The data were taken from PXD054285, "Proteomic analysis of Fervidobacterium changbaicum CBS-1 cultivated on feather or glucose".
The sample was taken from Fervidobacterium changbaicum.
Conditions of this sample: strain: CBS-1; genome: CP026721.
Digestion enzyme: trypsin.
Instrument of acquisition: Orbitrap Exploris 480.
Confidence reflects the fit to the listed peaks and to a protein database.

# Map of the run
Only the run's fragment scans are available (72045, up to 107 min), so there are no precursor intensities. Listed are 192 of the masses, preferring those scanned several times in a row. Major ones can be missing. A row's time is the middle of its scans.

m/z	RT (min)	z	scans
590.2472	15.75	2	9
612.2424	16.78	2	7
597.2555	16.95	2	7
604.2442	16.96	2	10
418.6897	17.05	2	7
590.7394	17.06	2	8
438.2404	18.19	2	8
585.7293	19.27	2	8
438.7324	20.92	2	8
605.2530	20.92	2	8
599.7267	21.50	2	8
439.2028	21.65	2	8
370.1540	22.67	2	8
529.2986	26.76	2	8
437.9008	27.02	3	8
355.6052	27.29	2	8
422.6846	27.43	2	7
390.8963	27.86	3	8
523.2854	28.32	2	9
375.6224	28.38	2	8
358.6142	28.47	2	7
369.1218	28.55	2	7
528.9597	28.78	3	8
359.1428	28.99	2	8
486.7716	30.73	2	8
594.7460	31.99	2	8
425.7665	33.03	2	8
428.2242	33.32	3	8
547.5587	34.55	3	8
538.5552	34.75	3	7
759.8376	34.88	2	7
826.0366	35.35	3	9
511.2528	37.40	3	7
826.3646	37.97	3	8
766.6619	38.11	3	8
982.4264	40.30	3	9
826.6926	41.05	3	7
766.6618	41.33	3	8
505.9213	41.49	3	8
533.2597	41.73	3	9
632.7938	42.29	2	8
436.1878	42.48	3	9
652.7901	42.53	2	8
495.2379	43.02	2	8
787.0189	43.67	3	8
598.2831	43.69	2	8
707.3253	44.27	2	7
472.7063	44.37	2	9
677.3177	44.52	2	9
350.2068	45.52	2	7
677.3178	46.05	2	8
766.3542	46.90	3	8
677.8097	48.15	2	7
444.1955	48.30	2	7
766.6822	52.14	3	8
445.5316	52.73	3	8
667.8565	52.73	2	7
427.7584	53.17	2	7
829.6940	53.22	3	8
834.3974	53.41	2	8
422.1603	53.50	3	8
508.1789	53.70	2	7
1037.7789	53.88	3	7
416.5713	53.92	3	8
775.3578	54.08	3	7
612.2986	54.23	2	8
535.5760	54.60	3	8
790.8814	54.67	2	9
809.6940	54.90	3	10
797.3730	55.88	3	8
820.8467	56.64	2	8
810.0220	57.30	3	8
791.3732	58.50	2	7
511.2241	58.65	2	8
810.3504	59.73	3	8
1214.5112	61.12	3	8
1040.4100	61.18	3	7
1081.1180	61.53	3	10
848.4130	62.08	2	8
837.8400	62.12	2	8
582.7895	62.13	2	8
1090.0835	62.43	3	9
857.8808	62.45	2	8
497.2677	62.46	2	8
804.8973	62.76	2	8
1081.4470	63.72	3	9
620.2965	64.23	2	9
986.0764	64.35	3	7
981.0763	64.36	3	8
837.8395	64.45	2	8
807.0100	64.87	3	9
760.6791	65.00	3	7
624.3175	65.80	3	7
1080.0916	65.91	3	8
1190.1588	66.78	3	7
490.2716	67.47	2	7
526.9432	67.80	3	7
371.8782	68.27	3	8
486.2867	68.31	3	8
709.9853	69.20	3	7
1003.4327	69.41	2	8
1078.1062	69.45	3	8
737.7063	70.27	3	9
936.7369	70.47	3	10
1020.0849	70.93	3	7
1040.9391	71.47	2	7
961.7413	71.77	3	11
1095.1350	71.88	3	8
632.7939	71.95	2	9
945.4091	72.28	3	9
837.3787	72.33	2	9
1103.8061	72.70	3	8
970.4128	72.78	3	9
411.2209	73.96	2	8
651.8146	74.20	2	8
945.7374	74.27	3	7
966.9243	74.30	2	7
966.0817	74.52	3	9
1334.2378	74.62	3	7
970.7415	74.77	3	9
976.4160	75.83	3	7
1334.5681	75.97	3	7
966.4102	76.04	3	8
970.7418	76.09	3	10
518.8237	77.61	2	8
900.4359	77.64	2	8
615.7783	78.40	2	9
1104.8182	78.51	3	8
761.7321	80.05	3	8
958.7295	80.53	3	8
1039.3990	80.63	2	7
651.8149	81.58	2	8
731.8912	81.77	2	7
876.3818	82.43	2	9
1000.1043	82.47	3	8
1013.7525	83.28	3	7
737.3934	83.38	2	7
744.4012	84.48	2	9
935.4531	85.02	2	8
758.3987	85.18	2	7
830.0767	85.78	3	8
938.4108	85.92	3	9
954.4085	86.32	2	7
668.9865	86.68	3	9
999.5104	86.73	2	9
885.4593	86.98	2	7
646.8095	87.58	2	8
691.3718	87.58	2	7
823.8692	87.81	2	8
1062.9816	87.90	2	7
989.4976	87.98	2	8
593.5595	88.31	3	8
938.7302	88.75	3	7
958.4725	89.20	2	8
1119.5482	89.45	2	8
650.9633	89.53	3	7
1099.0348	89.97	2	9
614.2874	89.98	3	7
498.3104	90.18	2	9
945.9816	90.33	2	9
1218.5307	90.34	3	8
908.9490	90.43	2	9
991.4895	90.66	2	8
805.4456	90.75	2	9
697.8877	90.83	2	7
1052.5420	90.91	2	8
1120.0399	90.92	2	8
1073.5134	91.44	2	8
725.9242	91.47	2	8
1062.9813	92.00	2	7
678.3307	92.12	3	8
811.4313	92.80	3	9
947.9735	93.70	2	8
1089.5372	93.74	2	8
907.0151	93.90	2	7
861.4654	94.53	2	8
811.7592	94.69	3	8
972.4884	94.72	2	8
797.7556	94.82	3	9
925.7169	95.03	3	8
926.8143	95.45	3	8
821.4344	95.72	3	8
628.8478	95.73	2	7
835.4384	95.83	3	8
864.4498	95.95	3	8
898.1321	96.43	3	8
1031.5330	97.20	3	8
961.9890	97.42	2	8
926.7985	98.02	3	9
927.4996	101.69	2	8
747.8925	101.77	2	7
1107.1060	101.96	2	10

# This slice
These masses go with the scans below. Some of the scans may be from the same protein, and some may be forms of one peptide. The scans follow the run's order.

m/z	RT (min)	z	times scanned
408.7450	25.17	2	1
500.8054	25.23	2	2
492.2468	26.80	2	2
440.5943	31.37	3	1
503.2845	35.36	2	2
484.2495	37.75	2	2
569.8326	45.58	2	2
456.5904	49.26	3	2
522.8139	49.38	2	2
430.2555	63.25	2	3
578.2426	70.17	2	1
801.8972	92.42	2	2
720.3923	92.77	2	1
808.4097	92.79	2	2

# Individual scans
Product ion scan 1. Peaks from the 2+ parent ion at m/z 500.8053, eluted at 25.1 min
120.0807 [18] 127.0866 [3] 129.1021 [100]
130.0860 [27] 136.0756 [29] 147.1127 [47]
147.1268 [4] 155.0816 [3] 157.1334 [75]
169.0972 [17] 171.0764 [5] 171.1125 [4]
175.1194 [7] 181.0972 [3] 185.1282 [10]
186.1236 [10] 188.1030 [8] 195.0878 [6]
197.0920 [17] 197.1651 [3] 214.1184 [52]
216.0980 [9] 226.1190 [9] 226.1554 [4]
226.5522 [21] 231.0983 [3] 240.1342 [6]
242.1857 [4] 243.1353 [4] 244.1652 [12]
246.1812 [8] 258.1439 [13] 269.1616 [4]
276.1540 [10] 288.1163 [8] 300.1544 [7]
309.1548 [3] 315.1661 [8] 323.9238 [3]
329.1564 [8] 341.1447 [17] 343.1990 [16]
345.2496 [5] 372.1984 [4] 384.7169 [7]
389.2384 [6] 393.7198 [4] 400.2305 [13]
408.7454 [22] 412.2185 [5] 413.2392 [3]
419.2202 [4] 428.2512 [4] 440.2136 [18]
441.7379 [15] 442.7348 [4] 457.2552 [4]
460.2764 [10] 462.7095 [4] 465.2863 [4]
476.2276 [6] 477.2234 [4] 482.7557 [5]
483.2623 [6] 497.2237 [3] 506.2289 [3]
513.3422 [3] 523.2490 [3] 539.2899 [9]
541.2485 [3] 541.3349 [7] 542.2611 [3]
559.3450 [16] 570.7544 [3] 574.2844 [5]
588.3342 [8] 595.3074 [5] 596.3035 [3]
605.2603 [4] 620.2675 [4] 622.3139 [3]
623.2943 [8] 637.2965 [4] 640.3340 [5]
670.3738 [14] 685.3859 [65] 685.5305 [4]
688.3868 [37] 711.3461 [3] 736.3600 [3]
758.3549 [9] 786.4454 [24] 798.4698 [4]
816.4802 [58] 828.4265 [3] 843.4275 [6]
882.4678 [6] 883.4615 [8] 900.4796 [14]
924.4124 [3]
Annotation: 147.1127: y(1) +K | 276.1540: y(2) +E | 389.2384: y(3) +L | 559.3450: y(5) +GL | 688.3868: y(6) +E | 816.4802: y(7) +K | 408.7454: y(7)++ | 465.2863: y(8)++ +I | 185.1282: b(2) +AI | 129.1021: y(1)-H2O | 130.0860: y(1)-NH3 | 258.1439: y(2)-H2O | 541.3349: y(5)-H2O | 670.3738: y(6)-H2O | 798.4698: y(7)-H2O | 400.2305: y(7)-NH3++ | 157.1334: a(2) | 300.1544: EGL internal | 413.2392: EGLL internal | 428.2512: IKEG internal
Hits:
1. AIKEGLLEK | 99%
From: Thiamine ABC transporter substrate-binding protein (CBS1_09250, A0ABX5QUD6)
Likely also present: VNTPQDVVK (2+), giving 214.1184: b(2) | 246.1812: y(2) | 315.1661: b(3) | 345.2496: y(3) | 412.2185: b(4) | 460.2764: y(4) | 588.3342: y(5) | 685.3859: y(6) | 900.4796: y(8)

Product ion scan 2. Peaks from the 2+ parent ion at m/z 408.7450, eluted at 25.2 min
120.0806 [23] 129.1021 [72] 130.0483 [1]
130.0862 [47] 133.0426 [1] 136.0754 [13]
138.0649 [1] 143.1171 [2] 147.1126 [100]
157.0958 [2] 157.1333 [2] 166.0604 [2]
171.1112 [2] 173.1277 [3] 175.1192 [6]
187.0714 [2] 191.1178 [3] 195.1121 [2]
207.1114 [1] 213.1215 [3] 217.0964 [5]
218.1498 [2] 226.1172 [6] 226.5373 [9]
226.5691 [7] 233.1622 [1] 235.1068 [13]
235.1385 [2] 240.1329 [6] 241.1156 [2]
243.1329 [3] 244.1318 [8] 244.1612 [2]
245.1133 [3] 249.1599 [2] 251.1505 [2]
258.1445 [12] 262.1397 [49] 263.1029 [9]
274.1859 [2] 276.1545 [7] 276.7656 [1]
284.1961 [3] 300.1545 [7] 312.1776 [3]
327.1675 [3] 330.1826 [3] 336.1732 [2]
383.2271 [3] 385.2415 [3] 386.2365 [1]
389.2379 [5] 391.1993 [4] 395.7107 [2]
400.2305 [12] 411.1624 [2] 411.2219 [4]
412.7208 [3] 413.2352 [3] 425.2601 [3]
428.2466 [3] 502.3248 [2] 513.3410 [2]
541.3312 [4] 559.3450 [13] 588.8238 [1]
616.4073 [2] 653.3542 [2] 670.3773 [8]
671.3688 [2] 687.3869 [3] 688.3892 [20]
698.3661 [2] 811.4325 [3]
Against scan 1, this peptide measures about 184.12 Da lighter. Recurring here: that scan's y(1), y(2), y(3), y(5) and y(6).
Annotation: 147.1126: y(1) +K | 276.1545: y(2) +E | 389.2379: y(3) +L | 502.3248: y(4) +L | 559.3450: y(5) +G | 688.3892: y(6) +E | 258.1445: b(2) +KE | 428.2466: b(4) +GL | 541.3312: b(5) +L | 670.3773: b(6) +E | 129.1021: y(1)-H2O | 130.0862: y(1)-NH3 | 671.3688: y(6)-NH3 | 240.1329: b(2)-H2O | 241.1156: b(2)-NH3 | 411.2219: b(4)-NH3 | 653.3542: b(6)-NH3 | 513.3410: a(5) | 400.2305: p-NH3++ | 143.1171: GL-CO internal | 171.1112: GL internal | 187.0714: EG internal | 243.1329: LE internal | 284.1961: GLL internal | 300.1545: EGL internal
Hits:
1. KEGLLEK | 99%
From: Thiamine ABC transporter substrate-binding protein (CBS1_09250, A0ABX5QUD6)

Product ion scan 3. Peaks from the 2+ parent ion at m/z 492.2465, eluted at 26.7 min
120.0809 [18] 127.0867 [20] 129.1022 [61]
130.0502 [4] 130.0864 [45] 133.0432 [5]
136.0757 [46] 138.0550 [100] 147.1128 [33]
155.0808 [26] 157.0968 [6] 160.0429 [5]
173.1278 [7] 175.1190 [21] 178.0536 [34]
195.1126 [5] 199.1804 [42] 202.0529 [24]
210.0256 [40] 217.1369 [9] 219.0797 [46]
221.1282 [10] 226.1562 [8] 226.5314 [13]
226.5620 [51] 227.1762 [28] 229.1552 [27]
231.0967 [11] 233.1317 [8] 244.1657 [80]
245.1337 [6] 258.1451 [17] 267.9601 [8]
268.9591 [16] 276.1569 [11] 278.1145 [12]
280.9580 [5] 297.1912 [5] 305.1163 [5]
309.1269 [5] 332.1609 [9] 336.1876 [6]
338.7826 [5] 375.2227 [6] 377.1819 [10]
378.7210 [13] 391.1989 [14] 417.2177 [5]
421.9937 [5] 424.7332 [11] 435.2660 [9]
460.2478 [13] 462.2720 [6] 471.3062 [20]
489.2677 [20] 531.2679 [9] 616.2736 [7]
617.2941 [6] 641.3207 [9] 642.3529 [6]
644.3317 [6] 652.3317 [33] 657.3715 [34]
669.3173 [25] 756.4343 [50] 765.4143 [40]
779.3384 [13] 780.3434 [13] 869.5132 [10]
Annotation: 147.1128: y(1) +K | 276.1569: y(2) +E | 375.2227: y(3) +V | 489.2677: y(4) +N | 245.1337: y(4)++ | 652.3317: y(5) +Y | 765.4143: y(6) +I | 219.0797: b(2) +AM(+15.99) | 332.1609: b(3) +I | 129.1022: y(1)-H2O | 130.0864: y(1)-NH3 | 258.1451: y(2)-H2O | 155.0808: b(2)-CH4SO | 460.2478: p-CH4SO++ | 377.1819: YNV internal | 391.1989: IYN internal | 136.0757: immonium Y
Hits:
1. AM(+15.99)IYNVEK | 99%
From: Thiamine ABC transporter substrate-binding protein (CBS1_09250, A0ABX5QUD6)

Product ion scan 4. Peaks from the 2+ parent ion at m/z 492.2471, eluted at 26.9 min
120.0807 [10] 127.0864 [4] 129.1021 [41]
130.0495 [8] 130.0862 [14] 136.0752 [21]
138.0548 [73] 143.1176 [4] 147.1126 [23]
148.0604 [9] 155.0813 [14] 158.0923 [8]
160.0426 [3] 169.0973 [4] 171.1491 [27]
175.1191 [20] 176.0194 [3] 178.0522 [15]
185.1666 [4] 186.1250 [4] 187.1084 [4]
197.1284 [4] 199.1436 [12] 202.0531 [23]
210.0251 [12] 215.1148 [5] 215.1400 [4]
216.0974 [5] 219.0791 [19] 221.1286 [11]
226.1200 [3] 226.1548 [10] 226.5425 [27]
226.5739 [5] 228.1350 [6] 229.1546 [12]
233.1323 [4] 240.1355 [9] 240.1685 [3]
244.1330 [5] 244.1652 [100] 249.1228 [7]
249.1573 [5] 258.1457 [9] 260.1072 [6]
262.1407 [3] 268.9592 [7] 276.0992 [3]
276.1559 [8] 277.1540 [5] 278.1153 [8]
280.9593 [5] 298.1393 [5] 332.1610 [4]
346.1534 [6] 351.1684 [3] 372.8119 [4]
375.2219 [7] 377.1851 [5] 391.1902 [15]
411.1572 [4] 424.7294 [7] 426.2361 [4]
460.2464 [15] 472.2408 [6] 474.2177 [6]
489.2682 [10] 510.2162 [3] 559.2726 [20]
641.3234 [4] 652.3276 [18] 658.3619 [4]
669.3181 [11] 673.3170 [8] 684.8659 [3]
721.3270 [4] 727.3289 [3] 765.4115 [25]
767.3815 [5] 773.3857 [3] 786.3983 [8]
Same precursor as scan 3 and at about the same time. The peaks in common include that scan's b(2), b(3), y(1), y(2), y(3), y(4), y(5) and y(6).
Annotation: 147.1126: y(1) +K | 276.1559: y(2) +E | 375.2219: y(3) +V | 489.2682: y(4) +N | 652.3276: y(5) +Y | 765.4115: y(6) +I | 219.0791: b(2) +AM(+15.99) | 332.1610: b(3) +I | 129.1021: y(1)-H2O | 130.0862: y(1)-NH3 | 258.1457: y(2)-H2O | 472.2408: y(4)-NH3 | 155.0813: b(2)-CH4SO | 773.3857: b(7)-CH4SO | 460.2464: p-CH4SO++ | 136.0752: immonium Y
Hits:
1. AM(+15.99)IYNVEK | 99%
From: Thiamine ABC transporter substrate-binding protein (CBS1_09250, A0ABX5QUD6)

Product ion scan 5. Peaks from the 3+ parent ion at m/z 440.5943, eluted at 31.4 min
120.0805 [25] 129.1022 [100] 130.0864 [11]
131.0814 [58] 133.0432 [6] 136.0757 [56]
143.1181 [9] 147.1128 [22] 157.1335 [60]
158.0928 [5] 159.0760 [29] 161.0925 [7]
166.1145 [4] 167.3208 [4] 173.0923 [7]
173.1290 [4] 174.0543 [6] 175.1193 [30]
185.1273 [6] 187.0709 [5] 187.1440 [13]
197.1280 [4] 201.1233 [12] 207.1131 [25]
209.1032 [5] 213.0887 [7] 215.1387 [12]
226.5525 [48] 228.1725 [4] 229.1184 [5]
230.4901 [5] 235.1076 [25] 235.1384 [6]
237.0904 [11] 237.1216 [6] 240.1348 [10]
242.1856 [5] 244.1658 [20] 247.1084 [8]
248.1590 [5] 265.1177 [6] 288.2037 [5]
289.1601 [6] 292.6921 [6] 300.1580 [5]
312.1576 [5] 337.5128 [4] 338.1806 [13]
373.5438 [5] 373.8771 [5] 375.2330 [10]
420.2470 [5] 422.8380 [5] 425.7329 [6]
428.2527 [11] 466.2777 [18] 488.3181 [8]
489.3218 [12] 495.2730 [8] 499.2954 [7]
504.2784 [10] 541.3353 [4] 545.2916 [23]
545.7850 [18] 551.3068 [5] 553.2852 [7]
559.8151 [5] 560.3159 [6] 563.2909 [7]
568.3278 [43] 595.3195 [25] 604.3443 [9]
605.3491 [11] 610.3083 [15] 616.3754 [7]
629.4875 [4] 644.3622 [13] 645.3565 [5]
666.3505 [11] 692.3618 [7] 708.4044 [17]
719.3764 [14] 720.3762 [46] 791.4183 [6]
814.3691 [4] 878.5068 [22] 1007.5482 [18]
Compared with scan 1, the neutral mass is about 319.17 Da heavier. The peaks in common include scan 1's b(2). Moved by the same mass: scan 1's y(1) to 466.2777 (y(3) here), y(2) to 595.3195 (y(4) here), y(3) to 708.4044 (y(5) here), y(5) to 878.5068 (y(7) here), y(6) to 1007.5482 (y(8) here).
Annotation: 175.1193: y(1) +R | 338.1806: y(2) +Y | 466.2777: y(3) +K | 595.3195: y(4) +E | 708.4044: y(5) +L | 878.5068: y(7) +GL | 1007.5482: y(8) +E | 504.2784: y(8)++ | 568.3278: y(9)++ +K | 185.1273: b(2) +AI | 499.2954: b(5) +KEG | 158.0928: y(1)-NH3 | 289.1601: y(4)-H2O++ | 495.2730: y(8)-H2O++ | 559.8151: y(9)-NH3++ | 157.1335: a(2) | 300.1580: EGL internal | 428.2527: IKEG internal | 136.0757: immonium Y | 560.3159: y(9)-NH3++ 13C
Hits:
1. AIKEGLLEKYR | 99%
From: Thiamine ABC transporter substrate-binding protein (CBS1_09250, A0ABX5QUD6)

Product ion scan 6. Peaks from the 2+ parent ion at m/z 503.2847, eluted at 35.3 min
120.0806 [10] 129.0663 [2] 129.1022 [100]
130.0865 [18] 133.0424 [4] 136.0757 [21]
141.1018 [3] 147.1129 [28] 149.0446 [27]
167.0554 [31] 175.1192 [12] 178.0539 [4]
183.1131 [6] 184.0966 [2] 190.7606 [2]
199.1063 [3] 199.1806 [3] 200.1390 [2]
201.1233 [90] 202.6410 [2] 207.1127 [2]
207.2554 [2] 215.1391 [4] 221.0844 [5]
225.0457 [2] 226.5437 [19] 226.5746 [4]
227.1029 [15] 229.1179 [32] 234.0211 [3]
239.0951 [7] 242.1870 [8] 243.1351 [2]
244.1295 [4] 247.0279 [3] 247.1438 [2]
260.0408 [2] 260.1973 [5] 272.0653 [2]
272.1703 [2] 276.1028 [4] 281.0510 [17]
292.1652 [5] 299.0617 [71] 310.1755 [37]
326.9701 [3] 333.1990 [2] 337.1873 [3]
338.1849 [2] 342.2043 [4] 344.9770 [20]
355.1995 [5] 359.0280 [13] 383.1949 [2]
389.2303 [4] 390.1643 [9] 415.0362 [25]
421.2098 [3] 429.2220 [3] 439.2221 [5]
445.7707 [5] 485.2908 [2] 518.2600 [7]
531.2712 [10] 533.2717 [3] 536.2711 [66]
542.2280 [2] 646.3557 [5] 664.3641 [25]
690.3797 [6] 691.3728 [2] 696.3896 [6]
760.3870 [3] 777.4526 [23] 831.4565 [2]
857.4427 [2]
Annotation: 147.1129: y(1) +K | 310.1755: y(2) +Y | 439.2221: y(3) +E | 536.2711: y(4) +P | 664.3641: y(5) +K | 777.4526: y(6) +L | 389.2303: y(6)++ | 445.7707: y(7)++ +L | 229.1179: b(2) +DL | 342.2043: b(3) +L | 696.3896: b(6) +KPE | 129.1022: y(1)-H2O | 130.0865: y(1)-NH3 | 292.1652: y(2)-H2O | 421.2098: y(3)-H2O | 518.2600: y(4)-H2O | 646.3557: y(5)-H2O | 201.1233: a(2) | 199.1063: PE-CO internal | 227.1029: PE internal | 242.1870: LK internal | 337.1873: KPE-H2O internal | 355.1995: KPE internal | 390.1643: PEY internal | 136.0757: immonium Y
Hits:
1. DLLKPEYK | 99%
From: Thiamine ABC transporter substrate-binding protein (CBS1_09250, A0ABX5QUD6)

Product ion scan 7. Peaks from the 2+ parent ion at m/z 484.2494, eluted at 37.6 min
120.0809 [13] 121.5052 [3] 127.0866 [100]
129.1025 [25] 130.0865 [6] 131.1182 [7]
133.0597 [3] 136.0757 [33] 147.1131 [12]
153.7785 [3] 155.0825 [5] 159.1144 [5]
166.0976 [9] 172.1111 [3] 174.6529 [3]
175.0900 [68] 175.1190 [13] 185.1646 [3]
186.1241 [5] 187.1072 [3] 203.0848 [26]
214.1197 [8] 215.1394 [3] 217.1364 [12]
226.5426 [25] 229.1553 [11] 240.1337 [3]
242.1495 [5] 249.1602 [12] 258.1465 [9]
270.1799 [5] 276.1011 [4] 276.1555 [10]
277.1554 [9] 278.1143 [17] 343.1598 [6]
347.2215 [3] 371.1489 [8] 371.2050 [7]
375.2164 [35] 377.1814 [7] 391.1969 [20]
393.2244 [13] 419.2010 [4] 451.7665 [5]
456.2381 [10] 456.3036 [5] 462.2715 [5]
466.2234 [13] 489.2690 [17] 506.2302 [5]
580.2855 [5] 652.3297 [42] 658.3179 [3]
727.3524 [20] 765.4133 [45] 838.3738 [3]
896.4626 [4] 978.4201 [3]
Relative to scan 3, the neutral mass is about 15.99 Da lighter. Recurring here: scan 3's y(1), y(2), y(4), y(5) and y(6). Shifted by that mass: that scan's b(2) to 203.0848.
Annotation: 147.1131: y(1) +K | 276.1555: y(2) +E | 489.2690: y(4) +NV | 652.3297: y(5) +Y | 765.4133: y(6) +I | 896.4626: y(7) +M | 203.0848: b(2) +AM | 129.1025: y(1)-H2O | 130.0865: y(1)-NH3 | 258.1465: y(2)-H2O | 175.0900: a(2) | 343.1598: NVE internal | 377.1814: YNV internal | 391.1969: IYN internal | 136.0757: immonium Y
Hits:
1. AMIYNVEK | 99%
From: Thiamine ABC transporter substrate-binding protein (CBS1_09250, A0ABX5QUD6)

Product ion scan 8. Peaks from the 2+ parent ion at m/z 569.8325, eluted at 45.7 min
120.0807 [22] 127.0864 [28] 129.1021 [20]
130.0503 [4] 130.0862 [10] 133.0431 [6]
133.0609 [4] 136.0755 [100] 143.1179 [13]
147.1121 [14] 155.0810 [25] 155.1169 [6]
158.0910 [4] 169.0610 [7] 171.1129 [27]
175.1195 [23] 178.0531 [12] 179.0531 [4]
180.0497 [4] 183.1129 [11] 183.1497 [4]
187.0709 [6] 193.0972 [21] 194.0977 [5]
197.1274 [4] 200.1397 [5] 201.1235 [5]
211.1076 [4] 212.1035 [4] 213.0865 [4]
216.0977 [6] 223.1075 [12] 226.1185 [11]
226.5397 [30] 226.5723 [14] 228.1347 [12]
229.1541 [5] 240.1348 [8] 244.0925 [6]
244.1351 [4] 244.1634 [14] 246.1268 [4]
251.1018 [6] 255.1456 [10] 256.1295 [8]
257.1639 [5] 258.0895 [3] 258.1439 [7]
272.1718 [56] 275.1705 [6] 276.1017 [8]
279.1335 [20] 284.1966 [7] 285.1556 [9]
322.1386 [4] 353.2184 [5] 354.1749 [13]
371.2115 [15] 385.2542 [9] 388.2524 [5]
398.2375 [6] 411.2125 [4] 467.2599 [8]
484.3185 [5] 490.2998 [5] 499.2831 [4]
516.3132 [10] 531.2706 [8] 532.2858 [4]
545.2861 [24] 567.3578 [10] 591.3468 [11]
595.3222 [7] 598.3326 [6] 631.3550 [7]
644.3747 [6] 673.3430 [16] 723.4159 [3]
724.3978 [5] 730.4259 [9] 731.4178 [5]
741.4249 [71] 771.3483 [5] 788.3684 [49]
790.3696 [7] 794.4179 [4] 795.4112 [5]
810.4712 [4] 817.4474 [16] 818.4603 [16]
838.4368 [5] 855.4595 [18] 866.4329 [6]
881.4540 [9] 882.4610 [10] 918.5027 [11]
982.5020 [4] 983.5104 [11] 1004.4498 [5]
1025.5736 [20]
Annotation: 147.1121: y(1) +K | 275.1705: y(2) +Q | 388.2524: y(3) +L | 516.3132: y(4) +Q | 644.3747: y(5) +Q | 741.4249: y(6) +P | 371.2115: y(6)++ | 855.4595: y(7) +N | 1025.5736: y(9) +GL | 171.1129: b(2) +IG | 284.1966: b(3) +L | 398.2375: b(4) +N | 129.1021: y(1)-H2O | 130.0862: y(1)-NH3 | 258.1439: y(2)-NH3 | 499.2831: y(4)-NH3 | 724.3978: y(6)-NH3 | 838.4368: y(7)-NH3 | 143.1179: a(2) | 285.1556: GLN internal | 354.1749: PQQ internal | 467.2599: PQQL internal | 595.3222: PQQLQ internal
Hits:
1. IGLNPQQLQK | 99%
From: Thiamine ABC transporter substrate-binding protein (CBS1_09250, A0ABX5QUD6)

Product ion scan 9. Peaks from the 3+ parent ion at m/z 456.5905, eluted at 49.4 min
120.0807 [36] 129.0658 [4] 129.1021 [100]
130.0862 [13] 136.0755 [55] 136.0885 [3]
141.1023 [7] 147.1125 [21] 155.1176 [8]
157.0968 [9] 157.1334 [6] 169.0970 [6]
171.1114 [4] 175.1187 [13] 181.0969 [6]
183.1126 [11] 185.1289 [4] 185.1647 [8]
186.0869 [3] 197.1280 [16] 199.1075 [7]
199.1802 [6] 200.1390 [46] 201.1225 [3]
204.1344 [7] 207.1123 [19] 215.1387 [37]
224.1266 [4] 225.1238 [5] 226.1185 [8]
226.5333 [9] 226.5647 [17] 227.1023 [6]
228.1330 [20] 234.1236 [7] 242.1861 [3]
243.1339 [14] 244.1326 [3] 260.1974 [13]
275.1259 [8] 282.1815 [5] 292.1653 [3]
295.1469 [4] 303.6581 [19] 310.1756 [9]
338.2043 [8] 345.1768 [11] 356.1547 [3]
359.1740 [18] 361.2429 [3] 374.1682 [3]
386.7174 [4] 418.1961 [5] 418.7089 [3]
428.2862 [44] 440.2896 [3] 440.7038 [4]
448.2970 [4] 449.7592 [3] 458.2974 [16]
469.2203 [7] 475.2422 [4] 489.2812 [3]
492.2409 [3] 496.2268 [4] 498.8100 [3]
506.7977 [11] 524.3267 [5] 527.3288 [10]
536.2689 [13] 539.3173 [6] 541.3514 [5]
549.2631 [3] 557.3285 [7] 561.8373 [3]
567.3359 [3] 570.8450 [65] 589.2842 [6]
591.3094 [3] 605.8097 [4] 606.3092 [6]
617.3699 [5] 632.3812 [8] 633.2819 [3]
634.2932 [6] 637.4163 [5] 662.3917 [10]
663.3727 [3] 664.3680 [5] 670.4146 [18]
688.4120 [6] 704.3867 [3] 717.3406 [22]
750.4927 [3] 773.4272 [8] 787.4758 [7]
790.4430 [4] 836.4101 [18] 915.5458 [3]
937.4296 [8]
Against scan 6, the neutral mass is about 362.19 Da heavier. The peaks in common include scan 6's y(1), y(2), y(4) and y(5). Shifted by that mass: that scan's b(2) to 591.3094 (b(5) here), b(3) to 704.3867 (b(6) here).
Annotation: 147.1125: y(1) +K | 310.1756: y(2) +Y | 536.2689: y(4) +PE | 664.3680: y(5) +K | 567.3359: y(9)++ | 591.3094: b(5) | 704.3867: b(6) +L | 129.1021: y(1)-H2O | 130.0862: y(1)-NH3 | 292.1653: y(2)-H2O | 207.1123: a(2) | 120.0807: immonium F | 136.0755: immonium Y
Hits:
1. SFKDLLKPEYK | 99%
From: Thiamine ABC transporter substrate-binding protein (CBS1_09250, A0ABX5QUD6)

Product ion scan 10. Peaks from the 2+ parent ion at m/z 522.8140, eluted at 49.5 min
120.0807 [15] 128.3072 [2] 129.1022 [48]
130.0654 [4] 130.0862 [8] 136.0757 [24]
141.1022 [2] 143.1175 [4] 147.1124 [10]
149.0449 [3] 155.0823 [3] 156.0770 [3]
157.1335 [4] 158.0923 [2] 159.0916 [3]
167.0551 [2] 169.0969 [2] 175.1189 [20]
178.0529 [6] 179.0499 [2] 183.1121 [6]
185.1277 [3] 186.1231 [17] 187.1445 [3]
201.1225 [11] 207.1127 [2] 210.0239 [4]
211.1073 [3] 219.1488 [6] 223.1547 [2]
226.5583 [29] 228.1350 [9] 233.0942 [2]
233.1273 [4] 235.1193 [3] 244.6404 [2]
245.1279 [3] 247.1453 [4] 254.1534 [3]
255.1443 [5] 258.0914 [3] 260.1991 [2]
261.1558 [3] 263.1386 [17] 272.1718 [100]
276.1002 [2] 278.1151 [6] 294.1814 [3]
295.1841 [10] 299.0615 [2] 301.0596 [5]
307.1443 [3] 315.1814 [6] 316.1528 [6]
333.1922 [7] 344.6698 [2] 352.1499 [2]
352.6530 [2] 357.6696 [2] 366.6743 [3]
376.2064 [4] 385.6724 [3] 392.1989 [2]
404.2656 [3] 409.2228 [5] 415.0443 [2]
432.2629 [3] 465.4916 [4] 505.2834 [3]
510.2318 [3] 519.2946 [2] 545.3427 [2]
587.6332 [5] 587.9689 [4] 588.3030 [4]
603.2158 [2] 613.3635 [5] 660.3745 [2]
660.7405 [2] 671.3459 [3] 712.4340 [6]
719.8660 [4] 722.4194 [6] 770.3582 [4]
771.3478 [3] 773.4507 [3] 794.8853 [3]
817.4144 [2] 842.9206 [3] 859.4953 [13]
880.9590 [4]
Annotation: 175.1189: y(1) +R | 272.1718: y(2) +P | 613.3635: y(5) +LID | 712.4340: y(6) +V | 859.4953: y(7) +F | 186.1231: b(2) +GK | 333.1922: b(3) +F | 432.2629: b(4) +V | 545.3427: b(5) +L | 773.4507: b(7) +ID | 158.0923: y(1)-NH3 | 255.1443: y(2)-NH3 | 169.0969: b(2)-NH3 | 315.1814: b(3)-H2O | 404.2656: a(4) | 120.0807: immonium F
Hits:
1. GKFVLIDPR | 99%
From: Thiamine ABC transporter substrate-binding protein (CBS1_09250, A0ABX5QUD6)

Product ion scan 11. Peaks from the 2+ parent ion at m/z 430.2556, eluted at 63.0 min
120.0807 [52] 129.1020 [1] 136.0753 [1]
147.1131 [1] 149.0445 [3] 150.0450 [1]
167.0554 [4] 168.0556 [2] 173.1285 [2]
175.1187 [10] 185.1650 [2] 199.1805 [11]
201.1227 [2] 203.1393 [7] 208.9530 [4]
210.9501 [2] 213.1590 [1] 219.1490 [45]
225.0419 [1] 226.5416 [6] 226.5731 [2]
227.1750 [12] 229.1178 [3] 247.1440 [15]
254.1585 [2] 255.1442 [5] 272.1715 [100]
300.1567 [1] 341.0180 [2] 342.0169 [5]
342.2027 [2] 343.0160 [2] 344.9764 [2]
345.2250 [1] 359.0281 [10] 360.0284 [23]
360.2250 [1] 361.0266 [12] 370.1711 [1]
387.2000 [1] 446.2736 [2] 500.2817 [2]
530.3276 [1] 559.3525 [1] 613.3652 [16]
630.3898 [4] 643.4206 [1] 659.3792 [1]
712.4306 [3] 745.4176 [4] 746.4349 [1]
Against scan 10, this peptide measures about 185.12 Da lighter. Shared peaks include scan 10's y(1), y(2), y(5) and y(6). Shifted by that mass: scan 10's b(4) to 247.1440 (b(2) here), b(5) to 360.2250 (b(3) here).
Annotation: 175.1187: y(1) +R | 272.1715: y(2) +P | 387.2000: y(3) +D | 500.2817: y(4) +I | 613.3652: y(5) +L | 712.4306: y(6) +V | 247.1440: b(2) +FV | 360.2250: b(3) +L | 254.1585: y(2)-H2O | 255.1442: y(2)-NH3 | 370.1711: y(3)-NH3 | 219.1490: a(2) | 185.1650: VL-CO internal | 199.1805: LI-CO internal | 201.1227: ID-CO internal | 213.1590: VL internal | 227.1750: LI internal | 229.1178: ID internal | 342.2027: LID internal | 120.0807: immonium F
Hits:
1. FVLIDPR | 99%
From: Thiamine ABC transporter substrate-binding protein (CBS1_09250, A0ABX5QUD6)

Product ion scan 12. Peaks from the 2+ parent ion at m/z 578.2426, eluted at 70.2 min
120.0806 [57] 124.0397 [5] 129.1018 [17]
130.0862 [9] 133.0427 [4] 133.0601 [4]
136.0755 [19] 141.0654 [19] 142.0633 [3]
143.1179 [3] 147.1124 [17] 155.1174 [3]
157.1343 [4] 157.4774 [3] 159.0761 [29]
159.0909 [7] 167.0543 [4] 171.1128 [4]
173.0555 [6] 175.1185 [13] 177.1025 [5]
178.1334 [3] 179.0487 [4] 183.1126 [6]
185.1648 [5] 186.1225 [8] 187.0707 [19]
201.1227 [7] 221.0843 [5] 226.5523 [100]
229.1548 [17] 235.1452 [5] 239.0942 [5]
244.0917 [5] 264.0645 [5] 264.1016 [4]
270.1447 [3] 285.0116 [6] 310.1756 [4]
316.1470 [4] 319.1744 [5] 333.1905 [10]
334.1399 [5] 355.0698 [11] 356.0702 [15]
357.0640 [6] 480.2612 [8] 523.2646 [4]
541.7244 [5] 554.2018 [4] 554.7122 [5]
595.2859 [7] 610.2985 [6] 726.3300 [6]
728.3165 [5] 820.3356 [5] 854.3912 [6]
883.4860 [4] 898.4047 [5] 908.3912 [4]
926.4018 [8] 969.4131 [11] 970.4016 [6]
Annotation: 147.1124: y(1) +K | 333.1905: y(2) +W | 480.2612: y(3) +F | 595.2859: y(4) +D | 726.3300: y(5) +M | 854.3912: y(7) +GA | 969.4131: y(8) +D | 187.0707: b(2) +GE | 129.1018: y(1)-H2O | 130.0862: y(1)-NH3 | 159.0761: a(2) | 244.0917: DGA internal | 120.0806: immonium F | 159.0909: immonium W
Hits:
1. GEDGAMDFWK | 99%
From: Thiamine ABC transporter substrate-binding protein (CBS1_09250, A0ABX5QUD6)

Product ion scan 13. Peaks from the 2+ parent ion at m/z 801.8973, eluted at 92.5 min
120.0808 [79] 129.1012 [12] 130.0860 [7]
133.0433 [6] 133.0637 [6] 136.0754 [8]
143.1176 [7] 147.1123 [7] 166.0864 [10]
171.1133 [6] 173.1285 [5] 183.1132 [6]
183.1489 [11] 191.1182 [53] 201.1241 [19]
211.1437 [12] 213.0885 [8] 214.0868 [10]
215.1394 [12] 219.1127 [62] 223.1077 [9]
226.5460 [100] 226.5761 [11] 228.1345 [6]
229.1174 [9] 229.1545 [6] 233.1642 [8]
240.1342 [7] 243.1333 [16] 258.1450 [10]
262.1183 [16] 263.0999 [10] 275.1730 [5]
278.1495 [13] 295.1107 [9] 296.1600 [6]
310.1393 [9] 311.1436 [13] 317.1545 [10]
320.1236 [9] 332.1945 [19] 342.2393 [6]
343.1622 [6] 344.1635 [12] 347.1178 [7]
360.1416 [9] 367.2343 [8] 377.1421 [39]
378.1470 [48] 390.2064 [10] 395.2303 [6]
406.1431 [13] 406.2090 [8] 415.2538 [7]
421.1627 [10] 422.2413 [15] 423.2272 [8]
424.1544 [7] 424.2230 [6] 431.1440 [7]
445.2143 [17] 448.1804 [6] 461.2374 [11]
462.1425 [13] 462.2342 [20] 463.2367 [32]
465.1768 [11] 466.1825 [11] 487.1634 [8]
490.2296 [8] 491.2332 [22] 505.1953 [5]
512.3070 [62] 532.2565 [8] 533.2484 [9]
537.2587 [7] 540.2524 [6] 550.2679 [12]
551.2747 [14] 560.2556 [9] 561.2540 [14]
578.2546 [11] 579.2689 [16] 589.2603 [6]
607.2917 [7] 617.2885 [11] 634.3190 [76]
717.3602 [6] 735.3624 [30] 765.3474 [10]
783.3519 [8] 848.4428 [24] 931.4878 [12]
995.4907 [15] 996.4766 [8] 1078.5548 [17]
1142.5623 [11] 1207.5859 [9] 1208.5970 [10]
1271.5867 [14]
Annotation: 147.1123: y(1) +K | 275.1730: y(2) +Q | 422.2413: y(3) +F | 537.2587: y(4) +D | 634.3190: y(5) +P | 735.3624: y(6) +T | 848.4428: y(7) +L | 995.4907: y(8) +M(+15.99) | 1142.5623: y(9) +F | 1271.5867: y(10) +E | 219.1127: b(2) +AF | 332.1945: b(3) +I | 461.2374: b(4) +E | 129.1012: y(1)-H2O | 130.0860: y(1)-NH3 | 258.1450: y(2)-NH3 | 617.2885: y(5)-NH3 | 717.3602: y(6)-H2O | 931.4878: y(8)-CH4SO | 1078.5548: y(9)-CH4SO | 191.1182: a(2) | 406.1431: EFM(+15.99)-H2O internal | 424.1544: EFM(+15.99) internal | 120.0808: immonium F
Hits:
1. AFIEFM(+15.99)LTPDFQK | 99%
From: Thiamine ABC transporter substrate-binding protein (CBS1_09250, A0ABX5QUD6)

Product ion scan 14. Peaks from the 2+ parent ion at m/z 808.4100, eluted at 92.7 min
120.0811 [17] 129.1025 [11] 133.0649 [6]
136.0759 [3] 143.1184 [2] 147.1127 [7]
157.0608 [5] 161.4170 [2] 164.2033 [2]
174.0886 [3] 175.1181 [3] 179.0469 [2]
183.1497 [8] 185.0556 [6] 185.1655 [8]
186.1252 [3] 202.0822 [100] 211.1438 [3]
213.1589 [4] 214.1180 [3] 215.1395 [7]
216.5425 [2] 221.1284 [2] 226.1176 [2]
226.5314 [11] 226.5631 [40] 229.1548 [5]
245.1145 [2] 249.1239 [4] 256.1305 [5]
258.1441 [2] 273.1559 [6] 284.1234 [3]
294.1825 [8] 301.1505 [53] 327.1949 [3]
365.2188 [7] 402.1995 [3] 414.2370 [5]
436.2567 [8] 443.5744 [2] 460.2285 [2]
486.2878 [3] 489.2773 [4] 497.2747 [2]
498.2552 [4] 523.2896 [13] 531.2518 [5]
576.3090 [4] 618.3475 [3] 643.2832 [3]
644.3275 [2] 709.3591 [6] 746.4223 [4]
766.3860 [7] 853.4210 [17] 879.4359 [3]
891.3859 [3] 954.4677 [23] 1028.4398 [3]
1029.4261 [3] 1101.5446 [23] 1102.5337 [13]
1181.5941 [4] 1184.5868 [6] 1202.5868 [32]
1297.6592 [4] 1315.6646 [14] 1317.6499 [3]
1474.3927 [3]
Annotation: 147.1127: y(1) +K | 294.1825: y(2) +F | 365.2188: y(3) +A | 436.2567: y(4) +A | 523.2896: y(5) +S | 709.3591: y(6) +W | 766.3860: y(7) +G | 853.4210: y(8) +S | 954.4677: y(9) +T | 1101.5446: y(10) +F | 1202.5868: y(11) +T | 1315.6646: y(12) +L | 202.0822: b(2) +SN | 301.1505: b(3) +V | 414.2370: b(4) +L | 129.1025: y(1)-H2O | 1184.5868: y(11)-H2O | 1297.6592: y(12)-H2O | 185.0556: b(2)-NH3 | 284.1234: b(3)-NH3 | 497.2747: b(5)-H2O | 498.2552: b(5)-NH3 | 174.0886: a(2) | 273.1559: a(3) | 185.1655: VL-CO internal | 186.1252: NV-CO internal | 213.1589: VL internal | 214.1180: NV internal | 215.1395: LT internal | 221.1284: TF-CO internal | 249.1239: TF internal | 120.0811: immonium F
Hits:
1. SNVLTFTSGWSAAFK | 99%
From: Thiamine ABC transporter substrate-binding protein (CBS1_09250, A0ABX5QUD6)

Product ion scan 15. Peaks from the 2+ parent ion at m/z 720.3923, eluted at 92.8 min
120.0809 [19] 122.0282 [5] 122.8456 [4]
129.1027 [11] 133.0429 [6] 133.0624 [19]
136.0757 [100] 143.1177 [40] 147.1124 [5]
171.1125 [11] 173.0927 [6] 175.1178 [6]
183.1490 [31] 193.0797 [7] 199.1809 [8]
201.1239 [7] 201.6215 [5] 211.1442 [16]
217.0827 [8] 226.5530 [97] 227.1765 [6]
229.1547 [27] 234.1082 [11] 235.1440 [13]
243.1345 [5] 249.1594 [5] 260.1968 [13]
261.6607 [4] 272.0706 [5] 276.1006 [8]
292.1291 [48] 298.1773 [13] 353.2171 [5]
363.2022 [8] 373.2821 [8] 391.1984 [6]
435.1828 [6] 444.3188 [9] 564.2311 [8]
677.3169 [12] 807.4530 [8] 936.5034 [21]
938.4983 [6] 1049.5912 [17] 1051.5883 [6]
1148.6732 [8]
Annotation: 147.1124: y(1) +K | 260.1968: y(2) +L | 373.2821: y(3) +I | 444.3188: y(4) +A | 807.4530: y(7) +EYA | 936.5034: y(8) +E | 1049.5912: y(9) +L | 292.1291: b(3) +GAY | 391.1984: b(4) +V | 129.1027: y(1)-H2O | 363.2022: a(4) | 136.0757: immonium Y
Hits:
1. GAYVLEEYAAILK | 99%
From: Thiamine ABC transporter substrate-binding protein (CBS1_09250, A0ABX5QUD6)

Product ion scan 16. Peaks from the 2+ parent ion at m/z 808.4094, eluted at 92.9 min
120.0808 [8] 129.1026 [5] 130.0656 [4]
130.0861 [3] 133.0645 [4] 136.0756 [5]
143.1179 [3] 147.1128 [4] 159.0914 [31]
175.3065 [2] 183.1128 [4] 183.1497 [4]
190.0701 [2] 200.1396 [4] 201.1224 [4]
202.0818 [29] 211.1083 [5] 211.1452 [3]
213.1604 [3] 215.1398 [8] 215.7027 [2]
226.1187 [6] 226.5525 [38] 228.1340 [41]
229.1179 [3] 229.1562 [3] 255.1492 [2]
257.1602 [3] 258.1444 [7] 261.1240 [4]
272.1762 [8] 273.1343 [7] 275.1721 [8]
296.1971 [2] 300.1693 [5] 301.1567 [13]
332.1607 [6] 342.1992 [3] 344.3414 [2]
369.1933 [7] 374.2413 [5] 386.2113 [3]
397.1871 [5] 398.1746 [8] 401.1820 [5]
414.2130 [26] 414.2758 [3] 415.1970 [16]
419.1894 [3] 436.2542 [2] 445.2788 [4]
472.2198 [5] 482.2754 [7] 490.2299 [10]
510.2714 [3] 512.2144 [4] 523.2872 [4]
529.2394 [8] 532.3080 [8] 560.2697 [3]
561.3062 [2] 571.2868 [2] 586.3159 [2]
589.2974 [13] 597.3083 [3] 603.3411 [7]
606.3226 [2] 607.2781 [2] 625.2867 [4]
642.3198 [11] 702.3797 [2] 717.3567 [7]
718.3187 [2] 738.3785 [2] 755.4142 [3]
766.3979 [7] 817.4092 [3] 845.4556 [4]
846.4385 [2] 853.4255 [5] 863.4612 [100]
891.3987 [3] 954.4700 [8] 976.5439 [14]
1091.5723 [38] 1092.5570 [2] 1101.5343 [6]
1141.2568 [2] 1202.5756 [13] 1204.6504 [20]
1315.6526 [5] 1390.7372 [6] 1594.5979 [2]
The same precursor as scan 14 and at about the same time. Shared peaks include that scan's y(4), y(5), y(7), y(8), y(9), y(10), y(11) and y(12).
Annotation: 147.1128: y(1) +K | 436.2542: y(4) +AAF | 523.2872: y(5) +S | 766.3979: y(7) +GW | 853.4255: y(8) +S | 954.4700: y(9) +T | 1101.5343: y(10) +F | 1202.5756: y(11) +T | 1315.6526: y(12) +L | 202.0818: b(2) +SN | 129.1026: y(1)-H2O | 130.0861: y(1)-NH3 | 120.0808: immonium F | 159.0914: immonium W
Hits:
1. SNVLTFTSGWSAAFK | 99%
From: Thiamine ABC transporter substrate-binding protein (CBS1_09250, A0ABX5QUD6)

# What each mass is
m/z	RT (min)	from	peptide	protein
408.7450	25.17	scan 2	KEGLLEK	Thiamine ABC transporter substrate-binding protein (A0ABX5QUD6)
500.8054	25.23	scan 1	AIKEGLLEK	Thiamine ABC transporter substrate-binding protein (A0ABX5QUD6)
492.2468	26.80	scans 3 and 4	AM(+15.99)IYNVEK	Thiamine ABC transporter substrate-binding protein (A0ABX5QUD6)
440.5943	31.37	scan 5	AIKEGLLEKYR	Thiamine ABC transporter substrate-binding protein (A0ABX5QUD6)
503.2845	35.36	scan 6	DLLKPEYK	Thiamine ABC transporter substrate-binding protein (A0ABX5QUD6)
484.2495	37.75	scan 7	AMIYNVEK	Thiamine ABC transporter substrate-binding protein (A0ABX5QUD6)
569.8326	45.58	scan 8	IGLNPQQLQK	Thiamine ABC transporter substrate-binding protein (A0ABX5QUD6)
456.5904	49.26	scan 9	SFKDLLKPEYK	Thiamine ABC transporter substrate-binding protein (A0ABX5QUD6)
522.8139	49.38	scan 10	GKFVLIDPR	Thiamine ABC transporter substrate-binding protein (A0ABX5QUD6)
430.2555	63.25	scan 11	FVLIDPR	Thiamine ABC transporter substrate-binding protein (A0ABX5QUD6)
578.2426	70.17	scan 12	GEDGAMDFWK	Thiamine ABC transporter substrate-binding protein (A0ABX5QUD6)
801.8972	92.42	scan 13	AFIEFM(+15.99)LTPDFQK	Thiamine ABC transporter substrate-binding protein (A0ABX5QUD6)
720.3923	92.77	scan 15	GAYVLEEYAAILK	Thiamine ABC transporter substrate-binding protein (A0ABX5QUD6)
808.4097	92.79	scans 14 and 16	SNVLTFTSGWSAAFK	Thiamine ABC transporter substrate-binding protein (A0ABX5QUD6)

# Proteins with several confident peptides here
- Scans 1, 2, 3, 4, 5, 6, 7, 8, 9, 10, 11, 12, 13, 14, 15 and 16: 13 peptides of Thiamine ABC transporter substrate-binding protein (CBS1_09250, A0ABX5QUD6). These scans cover residues 80-100, 126-133, 140-159, 176-185, 189-203, 240-252 and 262-274 of its 327 residues.